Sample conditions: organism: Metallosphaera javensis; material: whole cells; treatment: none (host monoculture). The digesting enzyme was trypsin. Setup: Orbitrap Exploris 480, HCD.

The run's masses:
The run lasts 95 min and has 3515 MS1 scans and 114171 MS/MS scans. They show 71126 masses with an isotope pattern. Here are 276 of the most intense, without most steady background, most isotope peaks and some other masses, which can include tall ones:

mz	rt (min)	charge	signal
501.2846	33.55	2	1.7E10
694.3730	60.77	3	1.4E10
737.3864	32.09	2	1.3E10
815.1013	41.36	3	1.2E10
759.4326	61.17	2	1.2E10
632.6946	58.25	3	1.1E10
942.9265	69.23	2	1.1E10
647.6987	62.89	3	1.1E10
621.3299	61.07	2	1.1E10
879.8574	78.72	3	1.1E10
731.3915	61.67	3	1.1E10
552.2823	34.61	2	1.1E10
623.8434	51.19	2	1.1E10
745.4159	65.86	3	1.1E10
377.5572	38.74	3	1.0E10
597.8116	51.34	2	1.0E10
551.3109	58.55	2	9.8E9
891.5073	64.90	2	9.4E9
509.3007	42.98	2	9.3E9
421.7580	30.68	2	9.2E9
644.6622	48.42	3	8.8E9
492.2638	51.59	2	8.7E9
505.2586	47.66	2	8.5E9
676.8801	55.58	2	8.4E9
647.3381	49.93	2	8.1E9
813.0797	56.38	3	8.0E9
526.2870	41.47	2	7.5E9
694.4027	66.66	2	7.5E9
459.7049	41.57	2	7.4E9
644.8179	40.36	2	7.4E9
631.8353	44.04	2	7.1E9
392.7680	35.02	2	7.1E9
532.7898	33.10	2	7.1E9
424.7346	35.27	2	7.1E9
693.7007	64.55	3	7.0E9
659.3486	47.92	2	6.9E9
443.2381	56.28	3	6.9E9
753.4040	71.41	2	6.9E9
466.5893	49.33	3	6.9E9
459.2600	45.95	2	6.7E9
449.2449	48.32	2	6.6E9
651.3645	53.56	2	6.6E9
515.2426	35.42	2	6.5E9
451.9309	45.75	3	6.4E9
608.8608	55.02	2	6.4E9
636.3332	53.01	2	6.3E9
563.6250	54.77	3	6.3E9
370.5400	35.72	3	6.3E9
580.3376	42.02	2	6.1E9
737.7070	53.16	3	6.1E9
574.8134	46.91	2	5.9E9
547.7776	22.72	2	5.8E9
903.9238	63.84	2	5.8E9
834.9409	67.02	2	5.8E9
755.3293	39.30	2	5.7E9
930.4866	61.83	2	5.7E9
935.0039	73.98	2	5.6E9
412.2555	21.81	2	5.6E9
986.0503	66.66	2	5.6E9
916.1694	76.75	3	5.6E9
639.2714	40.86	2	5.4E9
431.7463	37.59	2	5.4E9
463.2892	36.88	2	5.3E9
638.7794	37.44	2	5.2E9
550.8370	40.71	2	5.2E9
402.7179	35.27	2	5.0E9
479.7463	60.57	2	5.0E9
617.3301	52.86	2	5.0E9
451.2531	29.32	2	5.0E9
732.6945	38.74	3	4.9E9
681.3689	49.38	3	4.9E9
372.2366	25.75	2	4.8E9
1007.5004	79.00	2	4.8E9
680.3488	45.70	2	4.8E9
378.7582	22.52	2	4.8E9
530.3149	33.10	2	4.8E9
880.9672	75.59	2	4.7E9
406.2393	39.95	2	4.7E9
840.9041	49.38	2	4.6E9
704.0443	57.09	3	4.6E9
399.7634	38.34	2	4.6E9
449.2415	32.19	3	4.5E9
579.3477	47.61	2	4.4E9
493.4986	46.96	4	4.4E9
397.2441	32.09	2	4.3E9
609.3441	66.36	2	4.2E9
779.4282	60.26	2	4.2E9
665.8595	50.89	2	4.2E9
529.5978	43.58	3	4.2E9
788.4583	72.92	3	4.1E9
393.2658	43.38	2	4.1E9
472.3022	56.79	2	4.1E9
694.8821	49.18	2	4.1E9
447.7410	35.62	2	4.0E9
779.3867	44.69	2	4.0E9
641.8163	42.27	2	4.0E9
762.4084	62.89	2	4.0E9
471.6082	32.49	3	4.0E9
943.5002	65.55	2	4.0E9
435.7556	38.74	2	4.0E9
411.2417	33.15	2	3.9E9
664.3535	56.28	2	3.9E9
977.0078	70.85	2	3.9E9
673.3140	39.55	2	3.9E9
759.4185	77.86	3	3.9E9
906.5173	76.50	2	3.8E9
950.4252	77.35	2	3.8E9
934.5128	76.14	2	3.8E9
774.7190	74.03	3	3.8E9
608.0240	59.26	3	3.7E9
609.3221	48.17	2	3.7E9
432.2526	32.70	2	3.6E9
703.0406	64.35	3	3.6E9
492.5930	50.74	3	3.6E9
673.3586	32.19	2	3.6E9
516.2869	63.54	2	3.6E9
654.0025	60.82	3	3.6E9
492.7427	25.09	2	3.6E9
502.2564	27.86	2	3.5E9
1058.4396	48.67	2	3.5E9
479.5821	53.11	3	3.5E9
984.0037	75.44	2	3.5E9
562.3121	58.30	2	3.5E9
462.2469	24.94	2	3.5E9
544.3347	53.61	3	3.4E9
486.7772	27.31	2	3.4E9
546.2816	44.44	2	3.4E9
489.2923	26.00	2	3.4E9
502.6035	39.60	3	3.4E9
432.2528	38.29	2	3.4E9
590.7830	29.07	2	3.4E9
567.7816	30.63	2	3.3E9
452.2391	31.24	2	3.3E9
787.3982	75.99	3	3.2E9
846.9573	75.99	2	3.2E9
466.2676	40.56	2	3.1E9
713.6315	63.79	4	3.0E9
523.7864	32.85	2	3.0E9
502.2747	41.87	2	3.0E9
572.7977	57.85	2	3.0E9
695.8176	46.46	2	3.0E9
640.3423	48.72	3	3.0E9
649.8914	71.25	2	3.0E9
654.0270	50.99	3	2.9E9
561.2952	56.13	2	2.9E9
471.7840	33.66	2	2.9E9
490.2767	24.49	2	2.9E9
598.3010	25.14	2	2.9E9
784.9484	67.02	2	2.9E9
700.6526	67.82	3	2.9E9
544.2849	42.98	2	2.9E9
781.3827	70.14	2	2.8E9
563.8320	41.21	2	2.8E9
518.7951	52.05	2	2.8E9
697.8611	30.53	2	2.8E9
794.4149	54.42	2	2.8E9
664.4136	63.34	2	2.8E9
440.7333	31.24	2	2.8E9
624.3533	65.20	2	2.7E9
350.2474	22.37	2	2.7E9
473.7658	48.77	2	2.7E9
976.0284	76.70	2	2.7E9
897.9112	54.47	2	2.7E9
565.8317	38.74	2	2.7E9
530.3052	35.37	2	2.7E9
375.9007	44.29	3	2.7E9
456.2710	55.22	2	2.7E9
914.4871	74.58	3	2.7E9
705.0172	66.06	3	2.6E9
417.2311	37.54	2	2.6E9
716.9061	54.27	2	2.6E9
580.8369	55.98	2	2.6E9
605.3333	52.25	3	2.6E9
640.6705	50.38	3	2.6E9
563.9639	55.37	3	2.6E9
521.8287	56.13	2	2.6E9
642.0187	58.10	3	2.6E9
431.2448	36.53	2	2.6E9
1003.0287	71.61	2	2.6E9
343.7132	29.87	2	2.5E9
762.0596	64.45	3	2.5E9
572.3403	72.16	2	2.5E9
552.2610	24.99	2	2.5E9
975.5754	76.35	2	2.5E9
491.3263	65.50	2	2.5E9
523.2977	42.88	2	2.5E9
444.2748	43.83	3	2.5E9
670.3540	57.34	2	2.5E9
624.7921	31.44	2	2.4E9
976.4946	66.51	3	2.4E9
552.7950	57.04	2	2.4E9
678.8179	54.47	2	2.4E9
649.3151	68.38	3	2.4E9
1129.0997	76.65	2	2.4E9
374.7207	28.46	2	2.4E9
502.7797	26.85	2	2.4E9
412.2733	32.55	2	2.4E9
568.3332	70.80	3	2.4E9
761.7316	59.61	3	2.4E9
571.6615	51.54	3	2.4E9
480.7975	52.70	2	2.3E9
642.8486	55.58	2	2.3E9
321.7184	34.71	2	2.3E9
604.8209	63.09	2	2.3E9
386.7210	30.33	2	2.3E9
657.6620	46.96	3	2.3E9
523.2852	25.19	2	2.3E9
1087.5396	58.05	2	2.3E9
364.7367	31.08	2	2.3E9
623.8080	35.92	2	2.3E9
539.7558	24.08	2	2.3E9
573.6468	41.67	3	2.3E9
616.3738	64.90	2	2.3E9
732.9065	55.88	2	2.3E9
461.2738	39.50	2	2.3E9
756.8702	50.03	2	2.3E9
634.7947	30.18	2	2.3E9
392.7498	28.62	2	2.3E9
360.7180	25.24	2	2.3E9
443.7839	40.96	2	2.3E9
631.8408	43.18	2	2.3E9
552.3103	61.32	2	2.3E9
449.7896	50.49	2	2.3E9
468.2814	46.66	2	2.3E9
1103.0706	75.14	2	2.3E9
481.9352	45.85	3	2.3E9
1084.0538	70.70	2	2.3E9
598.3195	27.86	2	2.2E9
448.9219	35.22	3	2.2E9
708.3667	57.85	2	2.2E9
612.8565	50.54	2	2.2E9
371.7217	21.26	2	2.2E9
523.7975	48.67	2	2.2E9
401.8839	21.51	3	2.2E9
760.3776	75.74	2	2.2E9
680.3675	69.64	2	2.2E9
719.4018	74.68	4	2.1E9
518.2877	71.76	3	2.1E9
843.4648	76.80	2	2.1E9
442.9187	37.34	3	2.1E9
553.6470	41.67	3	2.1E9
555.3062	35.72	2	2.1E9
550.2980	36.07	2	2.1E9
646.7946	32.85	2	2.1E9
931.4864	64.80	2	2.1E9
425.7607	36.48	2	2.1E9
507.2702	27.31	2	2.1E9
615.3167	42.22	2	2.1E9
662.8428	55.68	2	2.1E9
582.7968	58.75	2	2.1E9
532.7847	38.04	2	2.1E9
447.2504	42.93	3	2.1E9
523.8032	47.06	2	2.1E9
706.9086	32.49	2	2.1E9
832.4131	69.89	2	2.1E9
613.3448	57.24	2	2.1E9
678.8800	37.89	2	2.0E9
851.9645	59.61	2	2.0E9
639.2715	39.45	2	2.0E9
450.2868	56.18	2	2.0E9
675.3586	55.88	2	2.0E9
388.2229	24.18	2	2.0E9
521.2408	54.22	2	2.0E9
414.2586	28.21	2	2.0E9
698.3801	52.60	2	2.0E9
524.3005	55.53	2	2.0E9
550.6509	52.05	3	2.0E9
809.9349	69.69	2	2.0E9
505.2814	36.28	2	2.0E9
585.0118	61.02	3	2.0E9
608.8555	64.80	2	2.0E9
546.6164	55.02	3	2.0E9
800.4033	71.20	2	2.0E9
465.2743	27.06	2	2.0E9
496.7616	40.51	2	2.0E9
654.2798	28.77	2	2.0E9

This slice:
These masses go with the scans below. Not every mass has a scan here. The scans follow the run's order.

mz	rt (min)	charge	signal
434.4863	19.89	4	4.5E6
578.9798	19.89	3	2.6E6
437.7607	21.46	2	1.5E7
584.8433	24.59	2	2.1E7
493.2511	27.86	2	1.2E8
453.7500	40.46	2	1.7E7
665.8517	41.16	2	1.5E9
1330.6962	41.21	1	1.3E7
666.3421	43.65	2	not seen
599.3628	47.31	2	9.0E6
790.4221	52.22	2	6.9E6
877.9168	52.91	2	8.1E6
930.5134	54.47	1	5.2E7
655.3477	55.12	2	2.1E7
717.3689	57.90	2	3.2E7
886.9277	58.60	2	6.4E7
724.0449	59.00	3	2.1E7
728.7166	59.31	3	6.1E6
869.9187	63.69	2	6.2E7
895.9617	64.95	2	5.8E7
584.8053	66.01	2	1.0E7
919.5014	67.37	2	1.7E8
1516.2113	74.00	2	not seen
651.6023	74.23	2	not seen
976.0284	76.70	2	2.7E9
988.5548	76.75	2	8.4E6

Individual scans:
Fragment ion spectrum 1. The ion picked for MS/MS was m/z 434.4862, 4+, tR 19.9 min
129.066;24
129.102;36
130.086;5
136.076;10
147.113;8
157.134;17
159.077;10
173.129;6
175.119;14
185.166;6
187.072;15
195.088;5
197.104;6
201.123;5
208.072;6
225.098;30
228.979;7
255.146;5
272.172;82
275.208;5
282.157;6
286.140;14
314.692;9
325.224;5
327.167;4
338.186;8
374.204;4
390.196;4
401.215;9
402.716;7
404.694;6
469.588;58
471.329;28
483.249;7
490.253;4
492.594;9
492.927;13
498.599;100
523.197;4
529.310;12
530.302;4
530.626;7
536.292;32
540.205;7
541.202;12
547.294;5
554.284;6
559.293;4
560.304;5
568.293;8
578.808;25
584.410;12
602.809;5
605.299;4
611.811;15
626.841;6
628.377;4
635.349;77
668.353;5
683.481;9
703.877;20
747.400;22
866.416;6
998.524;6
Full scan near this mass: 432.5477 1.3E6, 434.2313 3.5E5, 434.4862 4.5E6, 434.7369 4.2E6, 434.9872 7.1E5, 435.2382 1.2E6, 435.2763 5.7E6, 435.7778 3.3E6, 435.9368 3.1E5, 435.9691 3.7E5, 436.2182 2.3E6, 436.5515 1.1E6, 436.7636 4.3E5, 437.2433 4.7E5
Hits:
* GAISHINREEVKEPR (high)
Annotated peaks:
y(1) 175.119
y(2) 272.172
y(3) 401.215
y(4) 529.310
y(5) 628.377
y(5) 2+ 314.692
y(9) 2+ 578.808
y(10) 2+ 635.349
y(11) 2+ 703.877
y(11) 3+ 469.588
y(12) 2+ 747.400
y(12) 3+ 498.599
y(12) 4+ 374.204
y(13) 3+ 536.292
b(2) 129.066
b(10) 2+ 554.284
y(2)-NH3 255.146
y(10)-NH3 2+ 626.841
b(7)-H2O 2+ 338.186
int. IS-CO 173.129
int. SH-CO 197.104
int. IS 201.123
int. SH 225.098

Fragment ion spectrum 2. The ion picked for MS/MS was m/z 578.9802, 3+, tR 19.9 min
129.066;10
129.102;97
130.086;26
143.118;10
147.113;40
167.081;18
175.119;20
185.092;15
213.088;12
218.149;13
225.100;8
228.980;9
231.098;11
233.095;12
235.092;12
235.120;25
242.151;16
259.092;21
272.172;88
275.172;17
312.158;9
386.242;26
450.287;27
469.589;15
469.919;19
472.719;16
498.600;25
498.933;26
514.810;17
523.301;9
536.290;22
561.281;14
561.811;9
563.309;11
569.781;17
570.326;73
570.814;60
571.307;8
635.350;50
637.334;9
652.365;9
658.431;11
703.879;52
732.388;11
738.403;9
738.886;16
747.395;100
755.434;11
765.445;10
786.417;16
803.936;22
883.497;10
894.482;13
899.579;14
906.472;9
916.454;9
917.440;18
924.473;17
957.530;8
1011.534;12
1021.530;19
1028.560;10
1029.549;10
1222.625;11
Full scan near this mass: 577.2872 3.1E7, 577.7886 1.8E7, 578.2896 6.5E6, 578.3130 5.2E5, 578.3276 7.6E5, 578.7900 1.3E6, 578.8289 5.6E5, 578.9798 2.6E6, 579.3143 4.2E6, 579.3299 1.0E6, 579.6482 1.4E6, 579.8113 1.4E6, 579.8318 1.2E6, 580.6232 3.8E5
Same neutral mass as scan 1, in a different charge state and at about the same time. Shared peaks include scan 1's b(2), y(1), y(2), y(10) 2+, y(11) 2+, y(12) 2+, y(12) 3+ and y(13) 3+.
Hits:
* GAISHINREEVKEPR (fairly high)
Annotated peaks:
y(1) 175.119
y(2) 272.172
y(10) 2+ 635.350
y(11) 2+ 703.879
y(12) 2+ 747.395
y(12) 3+ 498.600
y(13) 2+ 803.936
y(13) 3+ 536.290
b(2) 129.066
b(3) 242.151
b(13) 2+ 732.388
y(12)-NH3 2+ 738.886
y(12) 3+ M+1 498.933

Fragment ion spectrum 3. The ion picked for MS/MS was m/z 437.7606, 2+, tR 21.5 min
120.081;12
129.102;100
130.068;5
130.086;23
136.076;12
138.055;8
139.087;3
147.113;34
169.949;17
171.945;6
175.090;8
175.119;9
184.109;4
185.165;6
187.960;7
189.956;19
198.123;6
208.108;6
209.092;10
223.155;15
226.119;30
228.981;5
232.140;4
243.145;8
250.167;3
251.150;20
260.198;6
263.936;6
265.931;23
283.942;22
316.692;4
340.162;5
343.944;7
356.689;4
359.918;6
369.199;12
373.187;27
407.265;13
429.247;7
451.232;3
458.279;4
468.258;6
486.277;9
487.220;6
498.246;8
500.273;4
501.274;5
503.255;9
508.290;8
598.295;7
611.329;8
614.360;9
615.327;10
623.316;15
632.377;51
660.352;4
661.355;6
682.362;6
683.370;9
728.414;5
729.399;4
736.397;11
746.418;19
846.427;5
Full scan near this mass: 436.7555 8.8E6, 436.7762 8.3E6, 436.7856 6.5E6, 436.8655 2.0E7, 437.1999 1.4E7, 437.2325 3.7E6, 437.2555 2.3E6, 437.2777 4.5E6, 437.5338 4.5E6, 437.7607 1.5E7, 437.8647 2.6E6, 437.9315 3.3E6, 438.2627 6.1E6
Hits: unidentified

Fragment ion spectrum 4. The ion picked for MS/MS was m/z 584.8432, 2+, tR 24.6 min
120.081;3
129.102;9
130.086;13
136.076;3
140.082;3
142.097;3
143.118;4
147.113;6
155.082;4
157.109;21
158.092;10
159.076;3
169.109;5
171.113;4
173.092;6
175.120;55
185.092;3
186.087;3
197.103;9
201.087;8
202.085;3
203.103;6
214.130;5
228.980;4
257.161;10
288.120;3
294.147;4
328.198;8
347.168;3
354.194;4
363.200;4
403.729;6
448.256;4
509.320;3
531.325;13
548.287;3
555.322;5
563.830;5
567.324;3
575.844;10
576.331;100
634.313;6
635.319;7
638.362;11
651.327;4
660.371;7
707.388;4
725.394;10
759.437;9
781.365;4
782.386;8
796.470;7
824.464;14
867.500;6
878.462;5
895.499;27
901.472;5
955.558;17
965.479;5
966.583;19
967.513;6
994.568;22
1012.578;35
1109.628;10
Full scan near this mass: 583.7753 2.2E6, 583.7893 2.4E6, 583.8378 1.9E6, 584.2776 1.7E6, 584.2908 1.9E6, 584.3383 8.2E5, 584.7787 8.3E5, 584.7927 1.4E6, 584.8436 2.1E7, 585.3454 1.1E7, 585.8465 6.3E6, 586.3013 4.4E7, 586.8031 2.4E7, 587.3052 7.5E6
Hits:
* RGPVVESVAVR (high)
Annotated peaks:
y(1) 175.120
y(5) 531.325
y(6) 660.371
y(7) 759.437
y(9) 955.558
y(10) 1012.578
b(2) 214.130
b(5) 509.320
b(6) 638.362
b(7) 725.394
b(7) 2+ 363.200
b(8) 824.464
b(9) 895.499
b(9) 2+ 448.256
b(10) 994.568
y(1)-H2O 157.109
y(1)-NH3 158.092
y(2)-NH3 257.161
y(3)-NH3 328.198
b(2)-NH3 197.103
b(7)-H2O 707.388
b(7)-H2O 2+ 354.194
b(8)-H2O 2+ 403.729
a(8) 796.470
a(9) 867.500
parent-H2O 2+ 575.844
parent-NH3 2+ 576.331
int. VA-CO 143.118
int. GP 155.082
int. VA 171.113

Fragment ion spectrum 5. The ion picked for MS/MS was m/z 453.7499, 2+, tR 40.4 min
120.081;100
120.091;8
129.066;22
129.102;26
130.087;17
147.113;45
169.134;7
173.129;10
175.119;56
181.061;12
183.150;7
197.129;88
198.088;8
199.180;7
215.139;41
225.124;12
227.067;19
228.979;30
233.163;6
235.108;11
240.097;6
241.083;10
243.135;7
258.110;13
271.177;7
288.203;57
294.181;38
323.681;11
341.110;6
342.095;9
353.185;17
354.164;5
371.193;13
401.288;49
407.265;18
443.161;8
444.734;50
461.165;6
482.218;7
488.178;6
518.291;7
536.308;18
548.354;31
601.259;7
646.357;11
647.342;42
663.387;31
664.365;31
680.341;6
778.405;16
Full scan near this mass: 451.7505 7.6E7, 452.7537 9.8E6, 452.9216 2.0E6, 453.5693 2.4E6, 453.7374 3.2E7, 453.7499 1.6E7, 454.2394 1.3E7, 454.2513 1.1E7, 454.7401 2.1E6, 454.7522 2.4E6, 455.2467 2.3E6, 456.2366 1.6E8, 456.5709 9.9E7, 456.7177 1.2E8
Hits:
* EIQELFK (fairly high)
Annotated peaks:
y(1) 147.113
y(2) 294.181
y(3) 407.265
y(4) 536.308
y(5) 664.365
b(2) 243.135
b(3) 371.193
y(1)-H2O 129.102
y(1)-NH3 130.087
y(5)-H2O 646.357
y(5)-NH3 647.342
y(5)-H2O 2+ 323.681
b(2)-H2O 225.124
b(3)-H2O 353.185
b(3)-NH3 354.164
a(2) 215.139
int. QE-H2O 240.097
int. QE 258.110
F immonium 120.081
Likely interfering peptide: QDDFLIR (2+, m/z 453.74): y(1) 175.119, y(2) 288.203, y(3) 401.288, y(4) 548.354, y(5) 663.387, y(6) 778.405

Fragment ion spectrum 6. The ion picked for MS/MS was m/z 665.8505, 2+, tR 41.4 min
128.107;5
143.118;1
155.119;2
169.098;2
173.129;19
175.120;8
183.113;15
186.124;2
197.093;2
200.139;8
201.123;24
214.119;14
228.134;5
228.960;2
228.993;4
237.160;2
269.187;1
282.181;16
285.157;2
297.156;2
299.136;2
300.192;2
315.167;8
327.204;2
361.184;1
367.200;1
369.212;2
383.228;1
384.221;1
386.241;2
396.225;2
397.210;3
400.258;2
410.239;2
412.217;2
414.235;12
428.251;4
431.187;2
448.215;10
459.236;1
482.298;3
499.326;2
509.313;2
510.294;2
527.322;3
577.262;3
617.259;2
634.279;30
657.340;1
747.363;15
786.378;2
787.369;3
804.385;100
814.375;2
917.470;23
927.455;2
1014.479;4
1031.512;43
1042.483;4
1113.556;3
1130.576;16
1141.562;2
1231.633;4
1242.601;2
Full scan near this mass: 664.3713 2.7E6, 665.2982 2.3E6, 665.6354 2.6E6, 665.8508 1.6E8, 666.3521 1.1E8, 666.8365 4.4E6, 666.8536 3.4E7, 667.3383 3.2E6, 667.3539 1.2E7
Hits:
* VTVNIGLGESGER (high)
Annotated peaks:
y(1) 175.120
y(3) 361.184
y(4) 448.215
y(5) 577.262
y(6) 634.279
y(7) 747.363
y(8) 804.385
y(9) 917.470
y(9) 2+ 459.236
y(10) 1031.512
y(11) 1130.576
y(12) 1231.633
b(2) 201.123
b(3) 300.192
b(4) 414.235
b(5) 527.322
y(4)-NH3 431.187
y(6)-NH3 617.259
y(8)-H2O 786.378
y(10)-NH3 1014.479
y(11)-NH3 1113.556
b(2)-H2O 183.113
b(3)-H2O 282.181
b(4)-H2O 396.225
b(4)-NH3 397.210
b(5)-H2O 509.313
b(5)-NH3 510.294
a(2) 173.129
a(4) 386.241
a(5) 499.326
parent-NH3 2+ 657.340
int. VN-CO 186.124
int. NI-CO 200.139
int. VN 214.119
int. NI 228.134
int. NIG 285.157
int. TVN-H2O 297.156
int. TVN 315.167
int. VNI 327.204
int. TVNI 428.251

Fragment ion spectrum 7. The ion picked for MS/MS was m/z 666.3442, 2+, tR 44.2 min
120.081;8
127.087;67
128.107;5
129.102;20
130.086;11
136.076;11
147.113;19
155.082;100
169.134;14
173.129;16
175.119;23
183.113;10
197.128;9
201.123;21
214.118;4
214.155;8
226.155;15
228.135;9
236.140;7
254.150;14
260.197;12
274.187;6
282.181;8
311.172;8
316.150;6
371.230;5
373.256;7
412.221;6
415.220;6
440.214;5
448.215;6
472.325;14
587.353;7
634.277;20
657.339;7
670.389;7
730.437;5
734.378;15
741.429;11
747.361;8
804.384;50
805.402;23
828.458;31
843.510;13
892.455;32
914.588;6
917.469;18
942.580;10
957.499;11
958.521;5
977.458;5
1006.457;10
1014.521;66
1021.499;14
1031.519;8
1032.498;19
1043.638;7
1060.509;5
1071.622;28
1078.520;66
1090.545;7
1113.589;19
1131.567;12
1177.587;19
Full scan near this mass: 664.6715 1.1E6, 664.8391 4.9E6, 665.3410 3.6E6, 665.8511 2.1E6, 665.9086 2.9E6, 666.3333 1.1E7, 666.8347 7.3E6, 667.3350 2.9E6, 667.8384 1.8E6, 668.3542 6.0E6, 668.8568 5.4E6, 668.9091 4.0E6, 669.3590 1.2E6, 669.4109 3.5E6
Compared with scan 6, the neutral mass is about 0.99 Da heavier. The peaks in common include that scan's b(2), y(1), y(4), y(6), y(7), y(8) and y(9). Moved by the same mass: that scan's b(4) to 415.220, y(10) to 1032.498, y(11) to 1131.567.
Hits:
* VTVN(+0.98)IGLGESGER (high)
Annotated peaks:
y(1) 175.119
y(4) 448.215
y(6) 634.277
y(7) 747.361
y(8) 804.384
y(9) 917.469
y(10) 1032.498
y(11) 1131.567
b(2) 201.123
b(4) 415.220
b(2)-H2O 183.113
b(3)-H2O 282.181
a(2) 173.129
parent-H2O 2+ 657.339
int. GLG 228.135
int. TVN(+0.98) 316.150

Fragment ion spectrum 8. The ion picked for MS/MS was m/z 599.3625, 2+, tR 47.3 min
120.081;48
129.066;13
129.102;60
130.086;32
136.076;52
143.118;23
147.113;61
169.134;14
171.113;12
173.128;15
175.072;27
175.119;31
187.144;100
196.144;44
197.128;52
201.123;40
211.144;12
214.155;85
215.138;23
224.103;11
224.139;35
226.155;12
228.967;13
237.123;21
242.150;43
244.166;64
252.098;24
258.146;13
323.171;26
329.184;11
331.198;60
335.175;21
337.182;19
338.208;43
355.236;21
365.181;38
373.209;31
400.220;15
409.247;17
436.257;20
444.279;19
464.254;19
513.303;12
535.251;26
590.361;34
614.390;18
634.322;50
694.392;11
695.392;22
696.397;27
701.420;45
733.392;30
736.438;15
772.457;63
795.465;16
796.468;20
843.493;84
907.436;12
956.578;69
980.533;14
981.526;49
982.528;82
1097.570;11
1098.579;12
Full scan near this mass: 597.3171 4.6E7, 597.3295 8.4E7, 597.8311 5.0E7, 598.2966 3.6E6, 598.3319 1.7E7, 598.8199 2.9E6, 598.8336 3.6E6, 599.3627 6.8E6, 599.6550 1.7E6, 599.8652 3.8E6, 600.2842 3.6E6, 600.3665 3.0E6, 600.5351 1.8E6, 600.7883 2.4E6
Hits:
* QLLAASGIISPK (high)
Annotated peaks:
y(1) 147.113
y(2) 244.166
y(3) 331.198
y(4) 444.279
y(6) 614.390
y(7) 701.420
y(8) 772.457
y(9) 843.493
y(10) 956.578
b(2) 242.150
b(3) 355.236
y(1)-H2O 129.102
y(1)-NH3 130.086
y(2)-H2O 226.155
b(2)-H2O 224.139
b(3)-NH3 338.208
b(4)-NH3 409.247
b(8)-H2O 736.438
a(2) 214.155
parent-H2O 2+ 590.361
int. SGI 258.146
int. ASGI 329.184

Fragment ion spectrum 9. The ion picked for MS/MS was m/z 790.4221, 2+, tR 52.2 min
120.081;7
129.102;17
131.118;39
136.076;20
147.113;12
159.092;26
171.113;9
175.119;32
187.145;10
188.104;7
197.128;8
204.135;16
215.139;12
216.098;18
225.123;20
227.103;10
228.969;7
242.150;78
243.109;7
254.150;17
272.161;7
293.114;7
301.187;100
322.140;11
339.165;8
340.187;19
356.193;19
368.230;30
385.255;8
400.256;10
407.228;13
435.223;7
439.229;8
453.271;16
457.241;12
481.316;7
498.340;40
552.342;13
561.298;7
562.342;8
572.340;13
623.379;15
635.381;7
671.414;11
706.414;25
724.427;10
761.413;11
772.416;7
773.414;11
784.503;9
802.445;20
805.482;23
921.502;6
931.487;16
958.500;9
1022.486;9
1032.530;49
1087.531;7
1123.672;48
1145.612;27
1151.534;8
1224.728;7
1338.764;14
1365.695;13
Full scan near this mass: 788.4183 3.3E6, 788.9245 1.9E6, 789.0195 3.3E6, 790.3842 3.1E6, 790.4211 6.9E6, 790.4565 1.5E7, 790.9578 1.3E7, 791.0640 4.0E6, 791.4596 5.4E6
Hits:
* LTGYITEGQITLDR (high)
Annotated peaks:
y(1) 175.119
y(7) 802.445
y(8) 931.487
y(9) 1032.530
y(10) 1145.612
y(12) 1365.695
b(2) 215.139
b(3) 272.161
b(4) 435.223
y(8)-H2O 2+ 457.241
b(2)-H2O 197.128
b(3)-H2O 254.150
a(2) 187.145
a(4) 407.228
int. TGY 322.140
Y immonium 136.076

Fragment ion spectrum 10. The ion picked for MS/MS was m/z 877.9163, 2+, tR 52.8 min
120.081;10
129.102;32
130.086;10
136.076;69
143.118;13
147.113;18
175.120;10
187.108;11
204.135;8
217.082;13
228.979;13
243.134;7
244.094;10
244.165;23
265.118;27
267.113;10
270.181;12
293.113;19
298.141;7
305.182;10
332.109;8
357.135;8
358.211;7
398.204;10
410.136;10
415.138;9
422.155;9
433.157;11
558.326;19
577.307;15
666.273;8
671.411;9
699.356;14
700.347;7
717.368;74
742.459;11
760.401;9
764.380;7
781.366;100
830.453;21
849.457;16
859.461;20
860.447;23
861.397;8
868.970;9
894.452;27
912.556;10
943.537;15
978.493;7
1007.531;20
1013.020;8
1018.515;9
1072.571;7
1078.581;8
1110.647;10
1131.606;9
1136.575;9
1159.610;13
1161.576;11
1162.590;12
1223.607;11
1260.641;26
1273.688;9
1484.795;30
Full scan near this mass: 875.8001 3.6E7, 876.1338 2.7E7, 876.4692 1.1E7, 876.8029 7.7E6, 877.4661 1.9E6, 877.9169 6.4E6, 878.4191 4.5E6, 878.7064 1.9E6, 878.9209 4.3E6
Hits:
* VSEDTSELLPGM(+15.99)TFGR (low)
* VSEDTSELLP(+15.99)GMTFGR (very low)
Annotated peaks under the best match:
y(1) 175.120
y(7) 781.366
y(8) 894.452
y(9) 1007.531
y(10) 1136.575
y(11) 1223.607
b(2) 187.108
b(8) 861.397
y(7)-CH4SO 717.368
y(8)-CH4SO 830.453
y(9)-CH4SO 943.537
y(11)-CH4SO 1159.610
b(3)-H2O 298.141
int. SED 332.109
int. SEDT 433.157
F immonium 120.081

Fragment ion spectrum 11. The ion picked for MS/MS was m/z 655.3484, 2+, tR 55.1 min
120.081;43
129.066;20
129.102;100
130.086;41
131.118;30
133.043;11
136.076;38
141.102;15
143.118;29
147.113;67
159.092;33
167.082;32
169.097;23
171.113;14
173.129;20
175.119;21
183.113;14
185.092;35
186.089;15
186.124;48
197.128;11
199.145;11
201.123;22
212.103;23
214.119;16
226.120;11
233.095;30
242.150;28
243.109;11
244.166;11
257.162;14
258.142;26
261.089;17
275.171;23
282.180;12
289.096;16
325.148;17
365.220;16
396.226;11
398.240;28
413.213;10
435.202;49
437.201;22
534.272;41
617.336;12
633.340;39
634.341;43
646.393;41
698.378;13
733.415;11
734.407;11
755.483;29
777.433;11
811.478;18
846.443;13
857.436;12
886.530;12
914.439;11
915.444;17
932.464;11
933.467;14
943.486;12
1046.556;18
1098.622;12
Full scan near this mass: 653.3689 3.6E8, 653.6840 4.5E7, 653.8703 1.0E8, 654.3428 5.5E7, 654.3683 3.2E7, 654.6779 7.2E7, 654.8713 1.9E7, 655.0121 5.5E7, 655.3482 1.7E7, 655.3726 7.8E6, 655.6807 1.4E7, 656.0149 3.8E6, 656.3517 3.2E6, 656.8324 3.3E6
Hits:
* LQQYMPAIFAK (fairly high)
Annotated peaks:
y(1) 147.113
y(3) 365.220
y(5) 2+ 275.171
y(6) 646.393
y(7) 777.433
b(2) 242.150
y(1)-H2O 129.102
y(1)-NH3 130.086
y(2)-NH3 201.123
int. PAI 282.180
F immonium 120.081
Y immonium 136.076

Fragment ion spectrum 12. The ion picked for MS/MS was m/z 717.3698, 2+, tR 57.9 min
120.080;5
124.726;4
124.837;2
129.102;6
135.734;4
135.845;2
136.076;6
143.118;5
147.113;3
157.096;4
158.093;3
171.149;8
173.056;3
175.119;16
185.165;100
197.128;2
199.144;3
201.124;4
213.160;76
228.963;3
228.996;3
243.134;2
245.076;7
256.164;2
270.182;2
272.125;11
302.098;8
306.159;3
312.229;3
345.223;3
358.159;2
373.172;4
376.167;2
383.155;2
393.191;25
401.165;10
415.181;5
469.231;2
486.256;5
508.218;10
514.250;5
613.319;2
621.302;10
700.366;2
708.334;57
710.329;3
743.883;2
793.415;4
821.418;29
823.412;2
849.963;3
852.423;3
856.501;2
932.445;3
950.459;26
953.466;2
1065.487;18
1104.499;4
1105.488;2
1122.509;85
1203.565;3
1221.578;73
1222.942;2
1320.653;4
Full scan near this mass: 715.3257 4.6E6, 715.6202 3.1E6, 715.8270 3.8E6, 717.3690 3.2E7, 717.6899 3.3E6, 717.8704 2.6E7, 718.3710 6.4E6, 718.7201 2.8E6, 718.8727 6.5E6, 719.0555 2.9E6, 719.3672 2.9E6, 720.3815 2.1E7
Hits:
* LVVGDEISLDSMR (high)
Annotated peaks:
y(1) 175.119
y(2) 306.159
y(3) 393.191
y(4) 508.218
y(5) 621.302
y(6) 708.334
y(7) 821.418
y(8) 950.459
y(9) 1065.487
y(10) 1122.509
y(11) 1221.578
y(12) 1320.653
b(2) 213.160
b(3) 312.229
b(6) 613.319
y(1)-NH3 158.093
y(3)-NH3 376.167
y(8)-H2O 932.445
y(10)-H2O 1104.499
y(10)-NH3 1105.488
y(11)-H2O 1203.565
a(2) 185.165
int. VG-CO 129.102
int. VG 157.096
int. VV-CO 171.149
int. GD 173.056
int. VV 199.144
int. IS 201.124
int. EI 243.134
int. DE 245.076
int. VVG 256.164
int. VGD 272.125
int. GDE 302.098
int. DEI 358.159
int. VGDE 401.165
int. GDEI 415.181

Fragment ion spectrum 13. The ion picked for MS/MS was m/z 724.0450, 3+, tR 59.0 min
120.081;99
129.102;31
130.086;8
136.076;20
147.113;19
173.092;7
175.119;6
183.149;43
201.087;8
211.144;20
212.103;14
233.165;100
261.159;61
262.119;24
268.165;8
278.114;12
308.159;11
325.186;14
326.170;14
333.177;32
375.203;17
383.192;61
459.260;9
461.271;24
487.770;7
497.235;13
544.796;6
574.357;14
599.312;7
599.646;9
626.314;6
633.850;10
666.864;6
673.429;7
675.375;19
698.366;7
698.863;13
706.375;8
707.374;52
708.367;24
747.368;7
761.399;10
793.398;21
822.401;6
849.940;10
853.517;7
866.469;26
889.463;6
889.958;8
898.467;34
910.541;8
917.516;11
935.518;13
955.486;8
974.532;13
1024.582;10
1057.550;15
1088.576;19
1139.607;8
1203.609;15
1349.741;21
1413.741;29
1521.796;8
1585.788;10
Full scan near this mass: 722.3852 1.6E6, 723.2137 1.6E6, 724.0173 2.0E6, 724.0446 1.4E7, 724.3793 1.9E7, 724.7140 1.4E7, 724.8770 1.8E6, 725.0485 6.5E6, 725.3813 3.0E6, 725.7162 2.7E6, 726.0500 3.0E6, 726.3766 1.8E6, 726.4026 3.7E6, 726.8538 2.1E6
Hits:
* IFNPLGDPLDNGPM(+15.99)VIKGEK (high)
Annotated peaks:
y(1) 147.113
y(3) 333.177
y(4) 461.271
y(5) 574.357
y(6) 673.429
y(8) 917.516
y(8) 2+ 459.260
y(9) 974.532
y(9) 2+ 487.770
y(10) 1088.576
y(10) 2+ 544.796
y(11) 1203.609
y(13) 1413.741
y(13) 2+ 707.374
y(15) 1585.788
y(15) 2+ 793.398
y(16) 2+ 849.940
y(17) 2+ 898.467
y(17) 3+ 599.312
y(18) 2+ 955.486
b(2) 261.159
b(3) 375.203
y(1)-H2O 129.102
y(1)-NH3 130.086
y(8)-CH4SO 853.517
y(9)-CH4SO 910.541
y(10)-CH4SO 1024.582
y(11)-CH4SO 1139.607
y(13)-CH4SO 1349.741
y(13)-CH4SO 2+ 675.375
y(13)-H2O 2+ 698.366
y(13)-NH3 2+ 698.863
y(15)-CH4SO 1521.796
y(15)-CH4SO 2+ 761.399
y(17)-CH4SO 2+ 866.469
y(17)-H2O 2+ 889.463
y(17)-NH3 2+ 889.958
a(2) 233.165
int. PL-CO 183.149
int. PL 211.144
int. NP 212.103
int. FN 262.119
int. PLG 268.165
int. NPL 325.186
int. DPL 326.170
int. PLGD 383.192
int. PLDNG 497.235
F immonium 120.081
y(17) 3+ M+1 599.646

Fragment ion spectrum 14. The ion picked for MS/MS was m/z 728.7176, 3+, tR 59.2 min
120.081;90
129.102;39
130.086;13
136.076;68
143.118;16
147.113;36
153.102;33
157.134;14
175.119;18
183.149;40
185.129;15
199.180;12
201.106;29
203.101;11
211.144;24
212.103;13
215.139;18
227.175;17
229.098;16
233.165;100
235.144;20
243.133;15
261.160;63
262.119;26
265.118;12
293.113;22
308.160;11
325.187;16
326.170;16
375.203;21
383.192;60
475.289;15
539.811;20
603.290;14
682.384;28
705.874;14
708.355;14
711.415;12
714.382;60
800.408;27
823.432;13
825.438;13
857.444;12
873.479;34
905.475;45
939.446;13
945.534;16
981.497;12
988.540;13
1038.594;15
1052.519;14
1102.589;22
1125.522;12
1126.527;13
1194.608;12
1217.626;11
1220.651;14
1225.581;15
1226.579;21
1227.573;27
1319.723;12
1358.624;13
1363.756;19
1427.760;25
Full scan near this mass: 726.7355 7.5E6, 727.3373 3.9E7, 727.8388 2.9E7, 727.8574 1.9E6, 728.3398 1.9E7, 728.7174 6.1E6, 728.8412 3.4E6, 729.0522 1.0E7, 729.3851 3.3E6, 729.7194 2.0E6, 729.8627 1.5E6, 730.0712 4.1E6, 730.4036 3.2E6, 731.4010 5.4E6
Hits:
* IFNPLGDPLDNGPM(+15.99)VIK(+14.02)GEK (very low)
* IFNPLGDPLDNGPM(+15.99)VIKGE(+14.02)K (very low)
Annotated peaks under the best match:
y(1) 147.113
y(4) 475.289
y(10) 1102.589
y(11) 1217.626
y(13) 1427.760
y(13) 2+ 714.382
y(15) 2+ 800.408
y(17) 2+ 905.475
b(2) 261.160
b(3) 375.203
y(1)-H2O 129.102
y(1)-NH3 130.086
y(10)-CH4SO 1038.594
y(13)-CH4SO 1363.756
y(13)-CH4SO 2+ 682.384
y(13)-NH3 2+ 705.874
y(17)-CH4SO 2+ 873.479
a(2) 233.165
int. NPL 325.187
int. DPL 326.170
int. PLGD 383.192
F immonium 120.081

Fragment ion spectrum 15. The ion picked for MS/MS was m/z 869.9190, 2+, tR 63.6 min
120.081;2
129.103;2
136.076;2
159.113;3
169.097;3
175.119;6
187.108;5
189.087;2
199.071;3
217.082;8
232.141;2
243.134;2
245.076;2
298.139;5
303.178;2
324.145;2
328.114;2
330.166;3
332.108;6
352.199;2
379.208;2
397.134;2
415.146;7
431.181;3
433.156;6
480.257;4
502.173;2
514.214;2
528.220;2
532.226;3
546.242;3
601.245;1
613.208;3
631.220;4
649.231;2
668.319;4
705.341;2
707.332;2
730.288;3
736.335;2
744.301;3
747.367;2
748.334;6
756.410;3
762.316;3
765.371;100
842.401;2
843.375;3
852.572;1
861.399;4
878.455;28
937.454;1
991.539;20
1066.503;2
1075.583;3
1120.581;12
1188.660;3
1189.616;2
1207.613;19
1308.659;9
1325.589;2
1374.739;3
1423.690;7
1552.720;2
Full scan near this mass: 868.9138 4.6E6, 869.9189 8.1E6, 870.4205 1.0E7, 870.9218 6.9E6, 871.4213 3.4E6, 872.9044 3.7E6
Hits:
* VSEDTSELLPGMTFGR (high)
Annotated peaks:
y(1) 175.119
y(2) 232.141
y(3) 379.208
y(4) 480.257
y(6) 668.319
y(7) 765.371
y(8) 878.455
y(9) 991.539
y(10) 1120.581
y(11) 1207.613
y(12) 1308.659
y(13) 1423.690
y(14) 1552.720
b(2) 187.108
b(4) 431.181
b(5) 532.226
y(7)-H2O 747.367
b(2)-H2O 169.097
b(3)-H2O 298.139
b(5)-H2O 514.214
b(6)-H2O 601.245
b(7)-H2O 730.288
b(8)-H2O 843.375
a(2) 159.113
int. TS 189.087
int. SE-H2O 199.071
int. SE 217.082
int. EL 243.134
int. ED 245.076
int. SEL 330.166
int. SED 332.108
int. SEDT 433.156
F immonium 120.081

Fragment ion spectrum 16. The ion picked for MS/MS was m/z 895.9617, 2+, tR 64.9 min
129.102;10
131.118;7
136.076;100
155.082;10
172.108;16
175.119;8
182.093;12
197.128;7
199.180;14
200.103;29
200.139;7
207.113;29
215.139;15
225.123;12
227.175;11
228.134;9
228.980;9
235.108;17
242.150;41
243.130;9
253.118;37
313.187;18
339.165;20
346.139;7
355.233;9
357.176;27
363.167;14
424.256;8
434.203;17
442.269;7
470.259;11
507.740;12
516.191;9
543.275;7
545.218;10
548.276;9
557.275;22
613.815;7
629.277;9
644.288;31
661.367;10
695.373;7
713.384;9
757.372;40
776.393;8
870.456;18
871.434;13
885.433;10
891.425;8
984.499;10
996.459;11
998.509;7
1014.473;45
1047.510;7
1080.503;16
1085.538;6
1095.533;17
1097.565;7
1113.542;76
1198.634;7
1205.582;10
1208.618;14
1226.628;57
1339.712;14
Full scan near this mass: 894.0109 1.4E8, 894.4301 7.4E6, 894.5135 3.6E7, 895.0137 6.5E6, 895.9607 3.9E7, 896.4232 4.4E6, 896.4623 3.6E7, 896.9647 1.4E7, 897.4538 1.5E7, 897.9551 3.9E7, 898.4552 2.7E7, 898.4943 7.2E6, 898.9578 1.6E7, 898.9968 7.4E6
Hits: not identified

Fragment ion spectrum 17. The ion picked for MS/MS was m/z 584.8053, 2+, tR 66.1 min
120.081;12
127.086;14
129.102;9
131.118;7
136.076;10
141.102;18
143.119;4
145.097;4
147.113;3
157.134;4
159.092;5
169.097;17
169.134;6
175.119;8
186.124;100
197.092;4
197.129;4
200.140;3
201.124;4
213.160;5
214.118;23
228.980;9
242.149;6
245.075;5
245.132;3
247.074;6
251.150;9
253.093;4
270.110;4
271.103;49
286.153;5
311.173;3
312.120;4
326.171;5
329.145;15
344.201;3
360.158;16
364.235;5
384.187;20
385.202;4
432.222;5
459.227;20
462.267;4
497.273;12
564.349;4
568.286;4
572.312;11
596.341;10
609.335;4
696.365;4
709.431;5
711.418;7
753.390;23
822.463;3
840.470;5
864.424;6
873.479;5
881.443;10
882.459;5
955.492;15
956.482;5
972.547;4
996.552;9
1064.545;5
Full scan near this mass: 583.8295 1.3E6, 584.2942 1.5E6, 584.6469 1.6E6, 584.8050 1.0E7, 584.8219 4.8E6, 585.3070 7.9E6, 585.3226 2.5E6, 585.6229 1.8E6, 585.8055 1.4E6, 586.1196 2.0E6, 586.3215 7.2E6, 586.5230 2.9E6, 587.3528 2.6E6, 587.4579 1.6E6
Hits:
* NVDMLVILHD (high)
Annotated peaks:
y(2) 271.103
y(3) 384.187
y(4) 497.273
y(5) 596.341
y(6) 709.431
y(7) 840.470
y(8) 955.492
b(2) 214.118
b(3) 329.145
y(2)-H2O 253.093
b(2)-NH3 197.092
b(3)-NH3 312.120
a(2) 186.124
int. LV 213.160
int. ML 245.132
int. DM 247.074
int. LH 251.150
int. MLV 344.201
int. DML 360.158
int. ILH 364.235
int. VDML 459.227

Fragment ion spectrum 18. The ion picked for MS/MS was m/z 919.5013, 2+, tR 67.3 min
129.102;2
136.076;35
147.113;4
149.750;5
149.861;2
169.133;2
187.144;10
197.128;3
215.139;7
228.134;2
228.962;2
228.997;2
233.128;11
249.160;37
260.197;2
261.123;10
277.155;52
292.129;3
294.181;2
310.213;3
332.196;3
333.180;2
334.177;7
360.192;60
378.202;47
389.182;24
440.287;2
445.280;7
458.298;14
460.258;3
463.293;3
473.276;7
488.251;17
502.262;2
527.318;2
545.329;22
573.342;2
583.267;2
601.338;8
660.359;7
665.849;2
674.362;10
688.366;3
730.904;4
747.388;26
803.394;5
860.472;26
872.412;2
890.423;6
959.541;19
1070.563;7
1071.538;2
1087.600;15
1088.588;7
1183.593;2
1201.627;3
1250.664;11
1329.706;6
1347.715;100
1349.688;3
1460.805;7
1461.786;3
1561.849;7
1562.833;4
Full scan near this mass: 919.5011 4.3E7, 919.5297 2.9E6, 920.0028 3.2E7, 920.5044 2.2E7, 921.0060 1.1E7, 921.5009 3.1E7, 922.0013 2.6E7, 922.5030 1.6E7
Hits:
* YLTLPYQVISDSPTIK (high)
Annotated peaks:
y(1) 147.113
y(2) 260.197
y(4) 458.298
y(5) 545.329
y(6) 660.359
y(7) 747.388
y(8) 860.472
y(9) 959.541
y(10) 1087.600
y(11) 1250.664
y(12) 1347.715
y(12) 2+ 674.362
y(13) 1460.805
y(13) 2+ 730.904
y(14) 1561.849
b(2) 277.155
b(3) 378.202
y(1)-H2O 129.102
y(4)-H2O 440.287
y(5)-H2O 527.318
y(12)-H2O 1329.706
y(12)-NH3 2+ 665.849
b(3)-H2O 360.192
b(4)-H2O 473.276
a(2) 249.160
int. LT-CO 187.144
int. LT-H2O 197.128
int. LT 215.139
int. QV 228.134
int. PY-CO 233.128
int. PY 261.123
int. YQ 292.129
int. PYQ 389.182
int. PYQV 488.251
int. LPYQ 502.262
int. PYQVI 601.338
int. PYQVIS 688.366
Y immonium 136.076

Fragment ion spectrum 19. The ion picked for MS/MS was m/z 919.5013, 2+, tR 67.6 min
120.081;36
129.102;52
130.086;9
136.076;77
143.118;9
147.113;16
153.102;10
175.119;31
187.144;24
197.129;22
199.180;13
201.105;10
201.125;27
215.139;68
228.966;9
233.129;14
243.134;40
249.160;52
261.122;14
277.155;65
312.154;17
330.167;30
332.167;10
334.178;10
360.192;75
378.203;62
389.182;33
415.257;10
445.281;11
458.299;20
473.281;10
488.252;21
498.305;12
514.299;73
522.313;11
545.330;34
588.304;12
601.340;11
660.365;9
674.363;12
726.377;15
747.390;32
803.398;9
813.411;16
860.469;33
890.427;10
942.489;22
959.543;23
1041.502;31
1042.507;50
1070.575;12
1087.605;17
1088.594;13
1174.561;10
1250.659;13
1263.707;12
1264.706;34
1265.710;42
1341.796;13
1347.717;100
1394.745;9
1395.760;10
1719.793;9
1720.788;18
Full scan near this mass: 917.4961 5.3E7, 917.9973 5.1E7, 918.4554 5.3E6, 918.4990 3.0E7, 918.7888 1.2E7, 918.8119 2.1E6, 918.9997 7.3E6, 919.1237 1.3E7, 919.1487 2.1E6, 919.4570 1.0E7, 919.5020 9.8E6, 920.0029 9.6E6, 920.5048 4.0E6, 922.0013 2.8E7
Same precursor as scan 18 and at about the same time. Shared peaks include scan 18's y(5), y(7), y(8), y(9), y(10), y(11), y(12) and y(12) 2+.
Hits:
* YLTLPYQVISDSPTIK (high)
Annotated peaks:
y(1) 147.113
y(4) 458.299
y(5) 545.330
y(7) 747.390
y(8) 860.469
y(9) 959.543
y(10) 1087.605
y(11) 1250.659
y(12) 1347.717
y(12) 2+ 674.363
b(2) 277.155
b(3) 378.203
y(1)-H2O 129.102
y(1)-NH3 130.086
y(10)-NH3 1070.575
b(3)-H2O 360.192
b(4)-H2O 473.281
a(2) 249.160
int. LT-CO 187.144
int. LT-H2O 197.129
int. IS 201.125
int. LT 215.139
int. PY-CO 233.129
int. PY 261.122
int. PYQ 389.182
int. PYQV 488.252
int. PYQVI 601.340
Y immonium 136.076

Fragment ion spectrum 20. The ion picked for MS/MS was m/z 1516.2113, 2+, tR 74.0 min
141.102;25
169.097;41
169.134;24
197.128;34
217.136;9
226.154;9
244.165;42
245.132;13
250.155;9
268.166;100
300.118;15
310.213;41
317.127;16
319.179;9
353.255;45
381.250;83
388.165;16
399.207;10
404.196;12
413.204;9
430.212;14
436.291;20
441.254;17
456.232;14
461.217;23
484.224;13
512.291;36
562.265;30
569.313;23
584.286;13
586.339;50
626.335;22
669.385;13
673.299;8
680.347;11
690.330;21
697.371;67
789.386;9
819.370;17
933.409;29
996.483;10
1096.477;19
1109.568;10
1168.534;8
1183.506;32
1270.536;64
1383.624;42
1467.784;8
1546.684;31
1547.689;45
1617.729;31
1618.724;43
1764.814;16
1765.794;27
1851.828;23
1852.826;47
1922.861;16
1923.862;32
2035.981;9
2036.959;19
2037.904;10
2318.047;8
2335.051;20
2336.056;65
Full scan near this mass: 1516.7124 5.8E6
Hits:
* APVIMGQPSDLASFAYLSSYNEQTGC(+57.02)PK (high)
Annotated peaks:
y(2) 244.165
y(3) 404.196
y(4) 461.217
y(5) 562.265
y(6) 690.330
y(7) 819.370
y(8) 933.409
y(9) 1096.477
y(10) 1183.506
y(11) 1270.536
y(12) 1383.624
y(13) 1546.684
y(14) 1617.729
y(16) 1851.828
y(17) 1922.861
y(21) 2335.051
b(2) 169.097
b(3) 268.166
b(4) 381.250
b(5) 512.291
b(6) 569.313
b(7) 697.371
b(10) 996.483
b(11) 1109.568
y(2)-H2O 226.154
y(6)-NH3 673.299
y(21)-NH3 2318.047
b(3)-H2O 250.155
b(7)-NH3 680.347
a(2) 141.102
a(4) 353.255
int. PV-CO 169.134
int. PV 197.128
int. IM-CO 217.136
int. IM 245.132
int. PSD 300.118
int. PVI 310.213
int. MGQ 317.127
int. PSDL 413.204
int. IMGQ 430.212
int. PVIM 441.254
int. PVIMGQ 626.335
y(13) M+1 1547.689
y(14) M+1 1618.724
y(16) M+1 1852.826
y(17) M+1 1923.862

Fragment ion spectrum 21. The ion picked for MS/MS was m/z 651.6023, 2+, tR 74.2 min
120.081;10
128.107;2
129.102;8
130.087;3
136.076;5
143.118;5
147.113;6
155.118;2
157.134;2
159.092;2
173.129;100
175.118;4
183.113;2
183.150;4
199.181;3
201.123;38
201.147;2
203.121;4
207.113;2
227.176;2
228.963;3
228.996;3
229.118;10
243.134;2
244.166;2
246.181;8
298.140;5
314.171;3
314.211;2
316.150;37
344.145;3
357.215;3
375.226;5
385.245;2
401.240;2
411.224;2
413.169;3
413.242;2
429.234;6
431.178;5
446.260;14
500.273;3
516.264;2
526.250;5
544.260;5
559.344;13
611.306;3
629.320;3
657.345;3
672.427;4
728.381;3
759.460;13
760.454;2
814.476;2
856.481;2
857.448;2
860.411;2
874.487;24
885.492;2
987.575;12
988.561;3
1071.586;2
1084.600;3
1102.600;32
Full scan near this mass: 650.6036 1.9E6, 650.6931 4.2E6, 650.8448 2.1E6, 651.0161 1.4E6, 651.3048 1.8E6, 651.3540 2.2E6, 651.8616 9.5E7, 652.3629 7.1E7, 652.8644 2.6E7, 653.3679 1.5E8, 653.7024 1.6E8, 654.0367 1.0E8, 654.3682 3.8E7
Hits: no confident match
Seems to contain ions of: SLDLDSIIAEVK (2+, m/z 651.86): y(1) 147.113, b(2) 201.123, y(2) 246.181, b(3) 316.150, y(3) 375.226, b(4) 429.234, y(4) 446.260, b(5) 544.260, y(5) 559.344, y(6) 672.427, y(7) 759.460, y(8) 874.487, y(9) 987.575, y(10) 1102.600

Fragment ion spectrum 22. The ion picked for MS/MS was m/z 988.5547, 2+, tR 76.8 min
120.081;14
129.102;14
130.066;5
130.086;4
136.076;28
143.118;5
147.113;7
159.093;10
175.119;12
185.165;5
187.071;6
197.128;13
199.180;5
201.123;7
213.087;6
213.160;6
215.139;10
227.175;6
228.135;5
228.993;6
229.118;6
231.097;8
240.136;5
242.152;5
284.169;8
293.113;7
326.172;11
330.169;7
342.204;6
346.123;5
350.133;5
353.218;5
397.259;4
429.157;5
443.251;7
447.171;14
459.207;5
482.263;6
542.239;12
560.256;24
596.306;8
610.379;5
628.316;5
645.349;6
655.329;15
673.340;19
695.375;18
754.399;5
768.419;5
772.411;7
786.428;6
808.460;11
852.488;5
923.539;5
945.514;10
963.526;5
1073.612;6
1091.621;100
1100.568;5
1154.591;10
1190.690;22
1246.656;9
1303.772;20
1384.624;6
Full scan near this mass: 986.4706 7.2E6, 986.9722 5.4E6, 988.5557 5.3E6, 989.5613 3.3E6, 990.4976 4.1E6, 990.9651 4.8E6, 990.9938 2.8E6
Hits:
* ITETDILVPAALENVIHK (high)
Annotated peaks:
y(1) 147.113
y(2) 284.169
y(3) 397.259
y(7) 852.488
y(8) 923.539
y(10) 1091.621
y(11) 1190.690
y(12) 1303.772
b(2) 215.139
b(5) 560.256
b(6) 673.340
b(7) 786.428
y(1)-H2O 129.102
y(1)-NH3 130.086
y(10)-H2O 1073.612
y(15)-NH3 2+ 808.460
b(2)-H2O 197.128
b(3)-H2O 326.172
b(5)-H2O 542.239
b(6)-H2O 655.329
b(7)-H2O 768.419
a(6) 645.349
int. LV-CO 185.165
int. IL-CO 199.180
int. DI-CO 201.123
int. TE-H2O 213.087
int. LV 213.160
int. IL 227.175
int. DI 229.118
int. TE 231.097
int. PAA 240.136
int. TDI 330.169
int. DIL 342.204
int. ETD 346.123
int. PAAL 353.218
int. TDIL 443.251
int. TETD 447.171
int. ETDI 459.207
int. PAALE 482.263
int. PAALEN 596.306

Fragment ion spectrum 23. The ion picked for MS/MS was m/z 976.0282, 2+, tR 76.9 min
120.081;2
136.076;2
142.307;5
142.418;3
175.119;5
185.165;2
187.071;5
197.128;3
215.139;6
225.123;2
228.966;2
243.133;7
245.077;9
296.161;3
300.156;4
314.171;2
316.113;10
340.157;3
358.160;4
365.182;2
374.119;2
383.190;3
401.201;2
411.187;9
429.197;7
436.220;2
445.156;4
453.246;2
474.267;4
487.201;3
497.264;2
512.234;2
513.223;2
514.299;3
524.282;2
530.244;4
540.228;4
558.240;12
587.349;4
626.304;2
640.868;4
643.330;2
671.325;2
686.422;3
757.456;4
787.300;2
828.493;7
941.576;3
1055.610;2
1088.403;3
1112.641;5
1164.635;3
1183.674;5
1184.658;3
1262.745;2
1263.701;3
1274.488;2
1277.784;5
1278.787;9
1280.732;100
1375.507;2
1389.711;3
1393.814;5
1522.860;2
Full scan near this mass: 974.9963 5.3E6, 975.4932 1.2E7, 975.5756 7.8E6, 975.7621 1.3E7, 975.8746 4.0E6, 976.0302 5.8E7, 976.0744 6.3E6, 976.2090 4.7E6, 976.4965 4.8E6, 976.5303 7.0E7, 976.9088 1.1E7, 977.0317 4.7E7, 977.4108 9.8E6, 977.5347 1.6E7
Hits:
* ELADEIPAGNIAAVLGLER (high)
Annotated peaks:
y(1) 175.119
y(4) 474.267
y(5) 587.349
y(6) 686.422
y(7) 757.456
y(8) 828.493
y(9) 941.576
y(10) 1055.610
y(11) 1112.641
y(12) 1183.674
y(13) 1280.732
y(13) 2+ 640.868
y(14) 1393.814
y(15) 1522.860
b(2) 243.133
b(3) 314.171
b(4) 429.197
b(5) 558.240
b(6) 671.325
y(13)-NH3 1263.701
b(2)-H2O 225.123
b(3)-H2O 296.161
b(4)-H2O 411.187
b(5)-H2O 540.228
a(2) 215.139
a(4) 401.201
a(5) 530.244
a(6) 643.330
int. AD 187.071
int. DE 245.077
int. LAD 300.156
int. ADE 316.113
int. DEI 358.160
int. PAGNI 453.246
int. PAGNIA 524.282

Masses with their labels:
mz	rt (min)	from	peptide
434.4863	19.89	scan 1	GAISHINREEVKEPR
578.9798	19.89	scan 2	GAISHINREEVKEPR
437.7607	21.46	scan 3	not assigned
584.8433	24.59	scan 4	RGPVVESVAVR
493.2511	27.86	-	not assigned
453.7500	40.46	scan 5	EIQELFK
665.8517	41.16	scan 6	VTVNIGLGESGER
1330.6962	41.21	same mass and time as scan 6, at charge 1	VTVNIGLGESGER
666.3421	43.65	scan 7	VTVN(+0.98)IGLGESGER
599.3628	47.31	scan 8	QLLAASGIISPK
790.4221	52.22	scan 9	LTGYITEGQITLDR
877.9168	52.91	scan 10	VSEDTSELLPGM(+15.99)TFGR (site uncertain)
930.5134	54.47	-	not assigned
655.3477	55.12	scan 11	LQQYMPAIFAK
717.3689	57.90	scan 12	LVVGDEISLDSMR
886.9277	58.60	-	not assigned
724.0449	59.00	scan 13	IFNPLGDPLDNGPM(+15.99)VIKGEK
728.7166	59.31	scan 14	IFNPLGDPLDNGPM(+15.99)VIK(+14.02)GEK (only a guess)
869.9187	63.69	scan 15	VSEDTSELLPGMTFGR
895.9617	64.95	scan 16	not assigned
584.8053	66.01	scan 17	NVDMLVILHD
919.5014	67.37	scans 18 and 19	YLTLPYQVISDSPTIK
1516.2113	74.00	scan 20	APVIMGQPSDLASFAYLSSYNEQTGC(+57.02)PK
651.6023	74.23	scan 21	not assigned
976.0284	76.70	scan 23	ELADEIPAGNIAAVLGLER
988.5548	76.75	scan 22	ITETDILVPAALENVIHK